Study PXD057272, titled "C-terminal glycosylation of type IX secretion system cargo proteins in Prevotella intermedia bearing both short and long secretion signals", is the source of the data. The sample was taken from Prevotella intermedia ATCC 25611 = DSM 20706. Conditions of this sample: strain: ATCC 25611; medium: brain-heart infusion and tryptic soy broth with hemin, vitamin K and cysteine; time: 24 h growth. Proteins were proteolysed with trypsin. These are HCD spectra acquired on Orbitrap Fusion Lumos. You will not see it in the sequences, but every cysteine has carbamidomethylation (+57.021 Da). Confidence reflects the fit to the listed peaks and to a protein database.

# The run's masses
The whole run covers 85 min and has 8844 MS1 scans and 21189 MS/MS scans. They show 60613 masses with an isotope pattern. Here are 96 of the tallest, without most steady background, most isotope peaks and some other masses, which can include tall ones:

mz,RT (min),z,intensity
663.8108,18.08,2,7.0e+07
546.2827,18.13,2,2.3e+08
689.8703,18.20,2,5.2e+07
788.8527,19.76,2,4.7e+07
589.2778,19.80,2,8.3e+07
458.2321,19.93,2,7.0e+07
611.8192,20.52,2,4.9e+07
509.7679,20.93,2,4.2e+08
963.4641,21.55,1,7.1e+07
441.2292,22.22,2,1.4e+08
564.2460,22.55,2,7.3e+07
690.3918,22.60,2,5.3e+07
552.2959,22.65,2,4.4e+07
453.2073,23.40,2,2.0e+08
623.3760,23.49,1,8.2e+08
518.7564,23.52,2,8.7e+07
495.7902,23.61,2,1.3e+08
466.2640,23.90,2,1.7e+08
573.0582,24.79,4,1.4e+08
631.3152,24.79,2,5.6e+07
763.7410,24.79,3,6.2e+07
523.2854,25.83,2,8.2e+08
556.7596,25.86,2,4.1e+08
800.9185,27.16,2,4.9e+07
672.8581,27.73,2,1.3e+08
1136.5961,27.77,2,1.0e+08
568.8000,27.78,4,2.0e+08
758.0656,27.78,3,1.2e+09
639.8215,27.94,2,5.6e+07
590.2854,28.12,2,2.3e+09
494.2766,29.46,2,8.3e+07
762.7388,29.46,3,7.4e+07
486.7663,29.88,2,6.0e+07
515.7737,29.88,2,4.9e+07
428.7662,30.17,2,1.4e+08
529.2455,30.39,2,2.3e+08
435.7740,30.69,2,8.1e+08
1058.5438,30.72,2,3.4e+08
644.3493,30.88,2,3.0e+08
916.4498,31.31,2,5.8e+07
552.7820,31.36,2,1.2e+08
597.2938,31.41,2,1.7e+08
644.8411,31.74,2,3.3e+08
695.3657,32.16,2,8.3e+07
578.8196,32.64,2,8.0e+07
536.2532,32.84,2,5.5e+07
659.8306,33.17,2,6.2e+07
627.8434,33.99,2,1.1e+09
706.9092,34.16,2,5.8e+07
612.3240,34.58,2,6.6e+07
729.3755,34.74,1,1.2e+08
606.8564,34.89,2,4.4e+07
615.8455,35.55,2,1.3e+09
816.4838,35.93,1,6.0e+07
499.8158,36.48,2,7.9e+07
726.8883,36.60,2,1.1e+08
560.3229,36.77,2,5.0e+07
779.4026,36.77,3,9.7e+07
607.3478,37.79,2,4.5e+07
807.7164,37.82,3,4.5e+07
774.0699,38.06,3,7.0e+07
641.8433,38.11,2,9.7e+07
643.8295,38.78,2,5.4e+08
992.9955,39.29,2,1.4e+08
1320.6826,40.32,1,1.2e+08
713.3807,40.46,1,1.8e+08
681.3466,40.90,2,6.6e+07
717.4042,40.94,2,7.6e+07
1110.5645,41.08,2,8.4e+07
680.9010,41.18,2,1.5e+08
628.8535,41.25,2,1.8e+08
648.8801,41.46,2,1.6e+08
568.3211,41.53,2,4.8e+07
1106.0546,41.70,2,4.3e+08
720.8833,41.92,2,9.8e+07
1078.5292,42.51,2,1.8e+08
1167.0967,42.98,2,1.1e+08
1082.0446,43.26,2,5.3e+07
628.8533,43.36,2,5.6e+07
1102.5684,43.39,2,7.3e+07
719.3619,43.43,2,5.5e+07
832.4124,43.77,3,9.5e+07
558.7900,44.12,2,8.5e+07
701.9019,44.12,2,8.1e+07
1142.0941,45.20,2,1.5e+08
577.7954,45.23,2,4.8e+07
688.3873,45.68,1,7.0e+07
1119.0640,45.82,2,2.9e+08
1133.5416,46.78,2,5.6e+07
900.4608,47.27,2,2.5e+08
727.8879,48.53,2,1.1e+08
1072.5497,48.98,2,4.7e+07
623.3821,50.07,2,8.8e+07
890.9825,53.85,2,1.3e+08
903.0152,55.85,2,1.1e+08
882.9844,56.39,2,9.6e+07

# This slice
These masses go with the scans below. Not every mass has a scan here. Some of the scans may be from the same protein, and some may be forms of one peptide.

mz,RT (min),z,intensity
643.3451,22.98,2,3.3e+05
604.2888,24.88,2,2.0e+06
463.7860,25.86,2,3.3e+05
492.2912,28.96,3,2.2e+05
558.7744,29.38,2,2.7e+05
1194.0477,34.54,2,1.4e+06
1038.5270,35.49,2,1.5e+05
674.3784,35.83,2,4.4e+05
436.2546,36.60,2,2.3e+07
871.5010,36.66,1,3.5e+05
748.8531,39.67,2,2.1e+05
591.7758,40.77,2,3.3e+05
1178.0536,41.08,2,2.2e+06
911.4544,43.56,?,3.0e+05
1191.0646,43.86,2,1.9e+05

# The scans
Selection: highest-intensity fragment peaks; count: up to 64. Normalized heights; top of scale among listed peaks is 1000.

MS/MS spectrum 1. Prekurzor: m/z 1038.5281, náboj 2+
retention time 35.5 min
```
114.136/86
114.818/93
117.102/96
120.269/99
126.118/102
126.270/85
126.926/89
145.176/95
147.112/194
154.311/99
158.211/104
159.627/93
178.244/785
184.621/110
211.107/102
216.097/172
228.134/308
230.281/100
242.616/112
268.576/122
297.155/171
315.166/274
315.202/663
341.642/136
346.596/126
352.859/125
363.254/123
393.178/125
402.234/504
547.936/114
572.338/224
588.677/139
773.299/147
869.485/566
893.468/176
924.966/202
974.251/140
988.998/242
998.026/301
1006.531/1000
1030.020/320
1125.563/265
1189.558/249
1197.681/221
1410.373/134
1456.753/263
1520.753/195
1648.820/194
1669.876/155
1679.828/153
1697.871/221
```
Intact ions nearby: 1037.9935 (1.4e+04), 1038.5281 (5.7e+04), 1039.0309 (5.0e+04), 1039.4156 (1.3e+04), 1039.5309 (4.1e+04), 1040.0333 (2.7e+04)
Marked peaks: y1 +K at 147.112, y3 +PA at 315.202, y4 +S at 402.234, y6 +GL at 572.338, y14 at 1520.753, y15 +Q at 1648.820, y17(2+) +SL at 924.966, y18(2+) +Q at 988.998, b2 +VQ at 228.134, b3 +S at 315.166, b11 at 1189.558, y8-18 at 869.485, y14-64 at 1456.753, b2-17 at 211.107, b3-18 at 297.155, b11-64 at 1125.563, prec-64(2+) at 1006.531, prec-17(2+) at 1030.020, internal QS at 216.097
Best hit: VQSLQGSDM[Oxidation]ARW[Oxidation]LGLSPAK - moderate

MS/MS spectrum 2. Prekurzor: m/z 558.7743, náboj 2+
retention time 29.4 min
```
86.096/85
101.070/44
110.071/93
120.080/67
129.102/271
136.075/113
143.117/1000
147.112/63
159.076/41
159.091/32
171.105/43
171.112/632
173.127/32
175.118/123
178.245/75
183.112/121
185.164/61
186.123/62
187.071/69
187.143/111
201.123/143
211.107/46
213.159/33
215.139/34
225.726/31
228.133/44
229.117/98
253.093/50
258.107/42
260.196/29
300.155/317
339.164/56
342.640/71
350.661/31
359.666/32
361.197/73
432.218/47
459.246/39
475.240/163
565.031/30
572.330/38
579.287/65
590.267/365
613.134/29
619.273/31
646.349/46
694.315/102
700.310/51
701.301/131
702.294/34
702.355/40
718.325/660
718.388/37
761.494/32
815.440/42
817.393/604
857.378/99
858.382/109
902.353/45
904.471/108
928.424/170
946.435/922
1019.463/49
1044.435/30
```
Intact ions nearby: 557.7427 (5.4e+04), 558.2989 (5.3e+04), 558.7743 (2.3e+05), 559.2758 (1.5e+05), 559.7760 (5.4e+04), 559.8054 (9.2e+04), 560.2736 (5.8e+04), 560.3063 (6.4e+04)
Marked peaks: y1 +R at 175.118, y2 +W at 361.197, y3 +N at 475.240, y4 +D at 590.267, y5 +Q at 718.325, y5(2+) at 359.666, y6 +V at 817.393, y7 +E at 946.435, b2 +AV at 171.112, b3 +E at 300.155, y5-18 at 700.310, y5-17 at 701.301, y5-18(2+) at 350.661, y7-18 at 928.424, a2 at 143.117, internal VE-28 at 201.123, internal VE-18 at 211.107, internal VQ at 228.133, internal VE at 229.117, immonium Q at 101.070, immonium W at 159.091
Best hit: AVEVQDNWR - very strong

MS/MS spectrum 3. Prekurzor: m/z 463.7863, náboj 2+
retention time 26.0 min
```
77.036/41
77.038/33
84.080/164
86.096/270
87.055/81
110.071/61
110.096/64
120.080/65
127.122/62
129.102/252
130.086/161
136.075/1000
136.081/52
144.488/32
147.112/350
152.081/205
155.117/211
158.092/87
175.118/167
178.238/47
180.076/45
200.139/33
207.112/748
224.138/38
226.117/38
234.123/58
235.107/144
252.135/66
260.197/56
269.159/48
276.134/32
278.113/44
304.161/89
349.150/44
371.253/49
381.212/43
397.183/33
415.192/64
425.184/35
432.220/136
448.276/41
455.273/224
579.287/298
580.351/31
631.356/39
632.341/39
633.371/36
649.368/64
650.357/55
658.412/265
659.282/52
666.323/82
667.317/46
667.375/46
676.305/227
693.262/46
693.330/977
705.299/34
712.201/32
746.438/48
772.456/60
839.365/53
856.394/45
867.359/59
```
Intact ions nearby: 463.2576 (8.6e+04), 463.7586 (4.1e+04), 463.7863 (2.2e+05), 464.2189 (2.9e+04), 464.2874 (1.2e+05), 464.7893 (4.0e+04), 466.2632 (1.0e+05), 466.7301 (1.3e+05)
Marked peaks: y1 +K at 147.112, y2 +I at 260.197, y4 +TS at 448.276, y6 +PI at 658.412, y7 +N at 772.456, b1 +[Delta:H(2)C(2)]-K at 155.117, b2 +N at 269.159, b5 +PIT at 580.351, b6 +S at 667.375, y1-18 at 129.102, y1-17 at 130.086, b2-17 at 252.135, b6-18 at 649.368, b6-17 at 650.357, a1 at 127.122, prec-17(2+) at 455.273, immonium K-17 at 84.080, immonium L/I at 86.096, immonium N at 87.055
Best hit: [Delta:H(2)C(2)]-KNPITSIK - strong

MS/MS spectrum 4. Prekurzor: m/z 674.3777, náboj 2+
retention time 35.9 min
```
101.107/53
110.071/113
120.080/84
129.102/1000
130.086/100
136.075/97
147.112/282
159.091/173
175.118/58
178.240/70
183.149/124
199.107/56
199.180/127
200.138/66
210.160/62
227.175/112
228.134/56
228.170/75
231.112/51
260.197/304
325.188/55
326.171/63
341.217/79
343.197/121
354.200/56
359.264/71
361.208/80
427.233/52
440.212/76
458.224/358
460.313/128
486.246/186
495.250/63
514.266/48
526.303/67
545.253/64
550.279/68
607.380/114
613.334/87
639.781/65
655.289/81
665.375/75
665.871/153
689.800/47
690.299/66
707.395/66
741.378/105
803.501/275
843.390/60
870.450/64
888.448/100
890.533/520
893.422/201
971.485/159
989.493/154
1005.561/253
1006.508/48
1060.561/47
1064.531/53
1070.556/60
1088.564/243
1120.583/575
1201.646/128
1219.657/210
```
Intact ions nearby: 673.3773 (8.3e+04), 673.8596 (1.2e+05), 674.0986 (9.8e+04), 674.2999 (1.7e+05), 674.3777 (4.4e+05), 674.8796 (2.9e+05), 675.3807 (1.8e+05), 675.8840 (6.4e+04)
Marked peaks: y1 +K at 147.112, y2 +I at 260.197, y3 +V at 359.264, y4 +T at 460.313, y5 +F at 607.380, y7 +PV at 803.501, y8 +S at 890.533, y9 +N[Deamidated] at 1005.561, y10 +D at 1120.583, y11 +V at 1219.657, b2 +KV at 228.170, b3 +D at 343.197, b4 +N[Deamidated] at 458.224, b5 +S at 545.253, b7 +PV at 741.378, b8 +F at 888.448, b9 +T at 989.493, b9(2+) at 495.250, b10 +V at 1088.564, b11 +I at 1201.646, y1-18 at 129.102, y1-17 at 130.086, b2-18 at 210.160, b3-18 at 325.188, b3-17 at 326.171, b4-18 at 440.212, b9-18 at 971.485, b9-18(2+) at 486.246, b10-18 at 1070.556, a1 at 101.107, a10 at 1060.561, prec-18(2+) at 665.375, prec-17(2+) at 665.871, immonium F at 120.080
Best hit: KVDN[Deamidated]SPVFTVIK - very strong

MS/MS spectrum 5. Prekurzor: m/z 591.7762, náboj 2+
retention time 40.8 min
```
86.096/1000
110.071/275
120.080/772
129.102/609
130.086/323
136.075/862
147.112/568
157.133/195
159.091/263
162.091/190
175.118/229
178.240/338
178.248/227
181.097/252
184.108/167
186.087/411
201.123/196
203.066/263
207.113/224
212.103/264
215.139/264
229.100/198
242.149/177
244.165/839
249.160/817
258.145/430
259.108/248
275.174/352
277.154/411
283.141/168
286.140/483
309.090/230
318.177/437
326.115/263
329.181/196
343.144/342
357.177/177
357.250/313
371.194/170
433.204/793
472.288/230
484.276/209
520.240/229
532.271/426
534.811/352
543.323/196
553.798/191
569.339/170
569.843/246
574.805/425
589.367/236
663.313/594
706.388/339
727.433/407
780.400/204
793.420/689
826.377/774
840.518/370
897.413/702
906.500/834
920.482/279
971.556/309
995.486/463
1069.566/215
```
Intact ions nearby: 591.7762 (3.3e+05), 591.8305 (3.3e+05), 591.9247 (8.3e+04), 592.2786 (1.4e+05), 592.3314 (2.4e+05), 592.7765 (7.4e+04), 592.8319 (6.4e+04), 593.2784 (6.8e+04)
Marked peaks: y1 +K at 147.112, y3 +GN at 318.177, y4 +D at 433.204, y5 +V at 532.271, y6 +M at 663.313, y7 +Y at 826.377, y8 +A at 897.413, b3 +DGL at 286.140, b4 +A at 357.177, b5 +Y at 520.240, y1-18 at 129.102, y1-17 at 130.086, a3 at 258.145, a4 at 329.181, internal GLA at 242.149, immonium L/I at 86.096, immonium Y at 136.075
Best hit: DGLAYMVDGNK - very strong

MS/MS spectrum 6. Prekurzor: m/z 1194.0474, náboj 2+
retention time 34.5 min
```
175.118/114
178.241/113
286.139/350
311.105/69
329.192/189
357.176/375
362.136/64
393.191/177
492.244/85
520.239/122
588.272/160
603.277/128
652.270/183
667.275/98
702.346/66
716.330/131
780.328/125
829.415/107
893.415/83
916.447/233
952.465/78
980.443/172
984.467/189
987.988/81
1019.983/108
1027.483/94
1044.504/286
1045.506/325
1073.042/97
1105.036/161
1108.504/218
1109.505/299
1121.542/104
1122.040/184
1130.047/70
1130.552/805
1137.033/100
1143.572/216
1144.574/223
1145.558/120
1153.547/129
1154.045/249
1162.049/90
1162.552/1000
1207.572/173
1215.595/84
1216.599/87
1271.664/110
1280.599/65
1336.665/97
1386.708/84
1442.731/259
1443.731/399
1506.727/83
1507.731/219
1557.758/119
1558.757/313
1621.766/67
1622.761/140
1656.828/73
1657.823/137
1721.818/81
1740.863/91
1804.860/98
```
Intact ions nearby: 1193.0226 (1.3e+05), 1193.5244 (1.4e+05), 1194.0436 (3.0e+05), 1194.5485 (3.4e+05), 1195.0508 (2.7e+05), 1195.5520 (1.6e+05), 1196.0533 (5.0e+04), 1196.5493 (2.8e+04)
Against scan 5, the neutral mass is about 1204.54 Da heavier. The peaks in common include that scan's b3, b4 and b5.
Marked peaks: y1 +R at 175.118, y3 +M[Oxidation]A at 393.191, y6 +GSD at 652.270, y7 +Q at 780.328, y8 +L at 893.415, y9 +S at 980.443, y10 +Q at 1108.504, y11 +V at 1207.572, y14 +GNK at 1506.727, y15 +D at 1621.766, b3 +DGL at 286.139, b4 +A at 357.176, b5 +Y at 520.239, b6 +M[Oxidation] at 667.275, y3-64 at 329.192, y6-64 at 588.272, y7-64 at 716.330, y8-64 at 829.415, y9-64 at 916.447, y10-64 at 1044.504, y11-64 at 1143.572, y12-64 at 1271.664, y14-64 at 1442.731, y15-64 at 1557.758, y16-64 at 1656.828, b6-64 at 603.277, b7-64 at 702.346, b12-64 at 1215.595, a5 at 492.244, prec-64(2+) at 1162.049, internal M[Oxidation]VD at 362.136, y10-64 13C at 1045.506, y10 13C at 1109.505, y11-64 13C at 1144.574, b12-64 13C at 1216.599, y14-64 13C at 1443.731, y16-64 13C at 1657.823
Best hit: DGLAYM[Oxidation]VDGNKVQSLQGSDM[Oxidation]AR - very strong

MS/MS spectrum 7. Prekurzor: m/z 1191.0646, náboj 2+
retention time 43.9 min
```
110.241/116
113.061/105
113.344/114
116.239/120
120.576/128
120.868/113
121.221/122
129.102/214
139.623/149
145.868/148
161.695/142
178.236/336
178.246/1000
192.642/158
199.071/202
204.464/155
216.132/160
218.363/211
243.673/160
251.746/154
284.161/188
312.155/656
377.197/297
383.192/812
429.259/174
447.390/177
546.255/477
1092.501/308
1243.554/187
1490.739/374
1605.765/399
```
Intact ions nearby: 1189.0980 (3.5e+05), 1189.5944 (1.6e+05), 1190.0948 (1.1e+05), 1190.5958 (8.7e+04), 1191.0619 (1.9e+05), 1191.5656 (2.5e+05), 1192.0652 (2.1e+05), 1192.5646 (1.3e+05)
Marked peaks: y3 +MAR at 377.197, y10 at 1092.501, y14 at 1490.739, y15 +D at 1605.765, b2 +[Delta:H(2)C(2)]-DG at 199.071, b3 +L at 312.155, b4 +A at 383.192, b5 +Y at 546.255, a3 at 284.161
Best hit: [Delta:H(2)C(2)]-DGLAYMVDGNKVQSLQGSDMAR - very weak

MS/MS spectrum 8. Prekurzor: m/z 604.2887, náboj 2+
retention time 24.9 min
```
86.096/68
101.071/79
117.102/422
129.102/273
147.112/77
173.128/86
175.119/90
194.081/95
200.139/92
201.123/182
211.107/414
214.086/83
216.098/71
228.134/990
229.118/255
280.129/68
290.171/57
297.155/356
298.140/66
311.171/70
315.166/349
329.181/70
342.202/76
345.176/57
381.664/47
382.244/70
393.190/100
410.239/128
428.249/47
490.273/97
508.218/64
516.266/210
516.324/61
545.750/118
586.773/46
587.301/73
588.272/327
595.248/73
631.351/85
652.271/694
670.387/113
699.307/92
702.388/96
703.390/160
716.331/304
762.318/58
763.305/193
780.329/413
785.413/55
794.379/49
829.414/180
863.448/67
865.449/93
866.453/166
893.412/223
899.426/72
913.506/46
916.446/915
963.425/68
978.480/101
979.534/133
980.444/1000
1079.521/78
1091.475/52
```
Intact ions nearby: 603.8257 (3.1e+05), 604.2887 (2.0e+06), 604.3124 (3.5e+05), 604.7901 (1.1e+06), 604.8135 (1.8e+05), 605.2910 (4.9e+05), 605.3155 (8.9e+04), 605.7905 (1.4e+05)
Relative to scan 6, this peptide measures about 1179.52 Da lighter. Shared peaks include that scan's y1, y3, y6, y7, y8 and y9.
Marked peaks: y1 +R at 175.119, y3 +M[Oxidation]A at 393.190, y4 +D at 508.218, y5 +S at 595.248, y6 +G at 652.271, y7 +Q at 780.329, y8 +L at 893.412, y9 +S at 980.444, b2 +VQ at 228.134, b3 +S at 315.166, b4 +L at 428.249, y6-64 at 588.272, y7-64 at 716.331, y7-18 at 762.318, y7-17 at 763.305, y7-18(2+) at 381.664, y8-64 at 829.414, y9-64 at 916.446, y9-17 at 963.425, y10-17 at 1091.475, y10-18(2+) at 545.750, b2-17 at 211.107, b3-18 at 297.155, b3-17 at 298.140, b4-18 at 410.239, a2 at 200.139, internal SL-28 at 173.128, internal SL at 201.123, internal QS at 216.098, internal QSL-18 at 311.171, internal QSL at 329.181, immonium L/I at 86.096, immonium Q at 101.071
Best hit: VQSLQGSDM[Oxidation]AR - very strong

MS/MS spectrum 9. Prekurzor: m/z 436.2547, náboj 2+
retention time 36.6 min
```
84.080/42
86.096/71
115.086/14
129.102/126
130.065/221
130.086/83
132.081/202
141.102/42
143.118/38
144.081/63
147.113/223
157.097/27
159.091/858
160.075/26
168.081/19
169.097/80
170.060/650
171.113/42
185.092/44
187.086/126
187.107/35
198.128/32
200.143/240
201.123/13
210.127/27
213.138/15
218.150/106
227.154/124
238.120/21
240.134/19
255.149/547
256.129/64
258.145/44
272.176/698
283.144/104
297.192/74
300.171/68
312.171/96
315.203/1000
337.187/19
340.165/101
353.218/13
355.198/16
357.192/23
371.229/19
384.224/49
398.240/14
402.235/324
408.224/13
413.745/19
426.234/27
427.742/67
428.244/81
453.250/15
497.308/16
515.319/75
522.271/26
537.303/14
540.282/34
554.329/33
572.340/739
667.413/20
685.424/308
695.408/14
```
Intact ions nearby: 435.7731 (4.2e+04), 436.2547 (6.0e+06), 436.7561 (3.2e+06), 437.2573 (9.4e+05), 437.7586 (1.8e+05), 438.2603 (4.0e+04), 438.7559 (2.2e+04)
Marked peaks: y1 +K at 147.113, y2 +A at 218.150, y3 +P at 315.203, y4 +S at 402.235, y5 +L at 515.319, y6 +G at 572.340, y7 +L at 685.424, b2 +WL at 300.171, b3 +G at 357.192, y1-18 at 129.102, y1-17 at 130.086, y2-17 at 201.123, y3-18 at 297.192, y4-18 at 384.224, y5-18 at 497.308, y6-18 at 554.329, y7-18 at 667.413, a2 at 272.176, prec-17(2+) at 427.742, internal PA-28 at 141.102, internal LG-28 at 143.118, internal SP-28 at 157.097, internal PA at 169.097, internal LG at 171.113, internal SP at 185.092, internal SPA-18 at 238.120, internal GLS-18 at 240.134, internal SPA at 256.129, internal GLS at 258.145, internal GLSP at 355.198, internal LGLS at 371.229, immonium K-17 at 84.080, immonium L/I at 86.096, immonium W at 159.091
Best hit: WLGLSPAK - very strong

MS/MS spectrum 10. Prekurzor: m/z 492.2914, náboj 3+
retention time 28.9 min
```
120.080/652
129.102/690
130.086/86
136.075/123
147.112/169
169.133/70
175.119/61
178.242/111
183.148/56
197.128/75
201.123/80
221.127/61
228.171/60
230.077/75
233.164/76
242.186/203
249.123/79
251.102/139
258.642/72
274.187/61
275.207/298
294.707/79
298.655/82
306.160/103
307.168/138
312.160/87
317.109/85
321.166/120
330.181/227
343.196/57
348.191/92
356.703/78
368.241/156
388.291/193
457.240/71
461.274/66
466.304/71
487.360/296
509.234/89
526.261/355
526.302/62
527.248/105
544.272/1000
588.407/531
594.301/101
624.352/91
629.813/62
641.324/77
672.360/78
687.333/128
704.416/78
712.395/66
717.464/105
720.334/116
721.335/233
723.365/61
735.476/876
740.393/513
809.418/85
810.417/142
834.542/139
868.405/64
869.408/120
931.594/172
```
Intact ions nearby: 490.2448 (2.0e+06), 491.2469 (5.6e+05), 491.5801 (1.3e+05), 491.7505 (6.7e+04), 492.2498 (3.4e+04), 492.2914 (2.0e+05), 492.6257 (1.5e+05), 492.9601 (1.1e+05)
Relative to scan 4, the neutral mass is about 127.11 Da heavier. Recurring here: scan 4's b2, b3 and y1.
Marked peaks: y1 +K at 147.112, y2 +K at 275.207, y3 +I at 388.291, y4 +V at 487.360, y5 +T at 588.407, y5(2+) at 294.707, y6 +F at 735.476, y6(2+) at 368.241, y7 +V at 834.542, y8 +P at 931.594, y8(2+) at 466.304, y11(2+) +DNS at 624.352, b2 +KV at 228.171, b3 +D at 343.196, b4 +N at 457.240, b5 +S at 544.272, b6 +P at 641.324, b6(2+) at 321.166, b7 +V at 740.393, y1-18 at 129.102, y1-17 at 130.086, y6-18 at 717.464, b5-18 at 526.261, b5-17 at 527.248, b6-18(2+) at 312.160, b7-17 at 723.365, a7 at 712.395, internal PV-28 at 169.133, internal PV at 197.128, internal TV at 201.123, internal FT-28 at 221.127, internal DN at 230.077, internal IK at 242.186, internal FT at 249.123, internal DNS at 317.109, internal VFT-18 at 330.181, internal VFT at 348.191, internal FTVI at 461.274, immonium F at 120.080
Best hit: KVDNSPVFTVIKK - very strong

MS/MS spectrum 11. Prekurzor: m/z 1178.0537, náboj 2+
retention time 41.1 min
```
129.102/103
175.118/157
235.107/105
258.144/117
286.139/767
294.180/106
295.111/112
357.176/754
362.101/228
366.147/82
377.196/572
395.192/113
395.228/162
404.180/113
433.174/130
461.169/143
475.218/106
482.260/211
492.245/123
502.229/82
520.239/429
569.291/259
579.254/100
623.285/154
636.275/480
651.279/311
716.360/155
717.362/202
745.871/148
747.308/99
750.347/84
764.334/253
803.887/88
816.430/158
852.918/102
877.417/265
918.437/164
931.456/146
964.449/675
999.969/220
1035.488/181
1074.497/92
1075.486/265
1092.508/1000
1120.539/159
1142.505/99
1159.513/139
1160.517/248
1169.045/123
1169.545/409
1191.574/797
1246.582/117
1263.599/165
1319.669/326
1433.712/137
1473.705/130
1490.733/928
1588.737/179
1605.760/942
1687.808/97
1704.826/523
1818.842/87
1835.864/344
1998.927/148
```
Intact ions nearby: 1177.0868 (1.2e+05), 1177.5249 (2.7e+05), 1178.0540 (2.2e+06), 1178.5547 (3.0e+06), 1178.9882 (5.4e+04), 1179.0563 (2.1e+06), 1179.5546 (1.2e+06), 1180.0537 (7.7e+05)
Relative to scan 6, the neutral mass is about 31.99 Da lighter. The peaks in common include scan 6's b3, b4, b5 and y1.
Marked peaks: y1 +R at 175.118, y3 +MA at 377.196, y5 +SD at 579.254, y6 +G at 636.275, y7 +Q at 764.334, y8 +L at 877.417, y9 +S at 964.449, y10 +Q at 1092.508, y11 +V at 1191.574, y12 +K at 1319.669, y13 +N at 1433.712, y13(2+) at 717.362, y14 +G at 1490.733, y14(2+) at 745.871, y15 +D at 1605.760, y16 +V at 1704.826, y16(2+) at 852.918, y17 +M at 1835.864, y17(2+) at 918.437, y18 +Y at 1998.927, y18(2+) at 999.969, y19(2+) +A at 1035.488, y21(2+) +GL at 1120.539, b3 +DGL at 286.139, b4 +A at 357.176, b5 +Y at 520.239, b6 +M at 651.279, b7 +V at 750.347, b12 at 1263.599, y7-17 at 747.308, y10-18 at 1074.497, y10-17 at 1075.486, y14-17 at 1473.705, y15-17 at 1588.737, y16-17 at 1687.808, y17-17 at 1818.842, b5-18 at 502.229, b12-17 at 1246.582, a3 at 258.144, a5 at 492.245, a6 at 623.285, prec-18(2+) at 1169.045, prec-17(2+) at 1169.545, internal AY at 235.107, internal YM at 295.111, internal AYM at 366.147
Best hit: DGLAYMVDGNKVQSLQGSDMAR - very strong

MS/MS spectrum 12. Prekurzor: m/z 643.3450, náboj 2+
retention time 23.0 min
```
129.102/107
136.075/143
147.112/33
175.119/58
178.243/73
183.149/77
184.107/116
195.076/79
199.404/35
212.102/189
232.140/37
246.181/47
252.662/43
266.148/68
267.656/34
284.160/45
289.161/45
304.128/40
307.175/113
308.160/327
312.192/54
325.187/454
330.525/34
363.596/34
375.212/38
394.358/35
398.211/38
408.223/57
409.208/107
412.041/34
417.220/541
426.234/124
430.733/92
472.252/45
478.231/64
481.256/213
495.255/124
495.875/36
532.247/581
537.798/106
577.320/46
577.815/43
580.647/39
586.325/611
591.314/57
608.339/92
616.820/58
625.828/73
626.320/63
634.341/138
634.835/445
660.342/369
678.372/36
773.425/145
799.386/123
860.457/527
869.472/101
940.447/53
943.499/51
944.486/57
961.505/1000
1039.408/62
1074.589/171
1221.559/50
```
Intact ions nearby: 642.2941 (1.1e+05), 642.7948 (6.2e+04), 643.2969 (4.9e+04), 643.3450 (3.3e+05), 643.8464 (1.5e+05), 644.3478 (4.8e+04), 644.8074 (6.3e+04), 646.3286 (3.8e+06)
Marked peaks: y1 +R at 175.119, y2 +N at 289.161, y3 +Q at 417.220, y4 +N[Deamidated] at 532.247, y5 +K at 660.342, y6 +I at 773.425, y7 +S at 860.457, y7(2+) at 430.733, y8 +T at 961.505, y8(2+) at 481.256, y9 +I at 1074.589, y9(2+) at 537.798, y10(2+) +P at 586.325, b2 +NP at 212.102, b3 +I at 325.187, b4 +T at 426.234, b8 at 869.472, y8-18 at 943.499, y8-17 at 944.486, y8-18(2+) at 472.252, y10-18(2+) at 577.320, y10-17(2+) at 577.815, b2-17 at 195.076, b3-18 at 307.175, b3-17 at 308.160, b4-18 at 408.223, b4-17 at 409.208, b5-18 at 495.255, b6-18 at 608.339, a2 at 184.107, prec-18(2+) at 634.341, prec-17(2+) at 634.835, internal PIT at 312.192
Best hit: NPITSIKN[Deamidated]QNR - very strong

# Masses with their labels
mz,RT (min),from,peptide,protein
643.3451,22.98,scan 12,NPITSIKN[Deamidated]QNR,Aminopeptidase (A0A1P8JLC5)
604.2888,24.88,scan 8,VQSLQGSDM[Oxidation]AR,Aminopeptidase (A0A1P8JLC5)
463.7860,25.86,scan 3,[Delta:H(2)C(2)]-KNPITSIK,Aminopeptidase (A0A1P8JLC5)
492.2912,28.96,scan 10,KVDNSPVFTVIKK,Aminopeptidase (A0A1P8JLC5)
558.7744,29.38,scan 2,AVEVQDNWR,Aminopeptidase (A0A1P8JLC5)
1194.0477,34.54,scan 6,DGLAYM[Oxidation]VDGNKVQSLQGSDM[Oxidation]AR,Aminopeptidase (A0A1P8JLC5)
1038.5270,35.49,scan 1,VQSLQGSDM[Oxidation]ARW[Oxidation]LGLSPAK (uncertain),"Aminopeptidase (A0A1P8JLC5), if the peptide is right"
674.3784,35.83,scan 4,KVDN[Deamidated]SPVFTVIK,Aminopeptidase (A0A1P8JLC5)
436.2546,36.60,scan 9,WLGLSPAK,Aminopeptidase (A0A1P8JLC5)
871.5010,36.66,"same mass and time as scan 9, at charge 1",WLGLSPAK,Aminopeptidase (A0A1P8JLC5)
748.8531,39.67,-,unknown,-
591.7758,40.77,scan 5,DGLAYMVDGNK,Aminopeptidase (A0A1P8JLC5)
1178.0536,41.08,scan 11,DGLAYMVDGNKVQSLQGSDMAR,Aminopeptidase (A0A1P8JLC5)
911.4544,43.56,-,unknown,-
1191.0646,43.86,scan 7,[Delta:H(2)C(2)]-DGLAYMVDGNKVQSLQGSDMAR (only a guess),"Aminopeptidase (A0A1P8JLC5), if the peptide is right"

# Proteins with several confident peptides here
- Scans 2, 3, 4, 5, 6, 8, 9, 10, 11 and 12: 9 peptides of Aminopeptidase (CTM50_04855, A0A1P8JLC5). These scans cover residues 27-50, 225-233 and 273-302 of its 401 residues. Scans 1 and 7 may belong here too.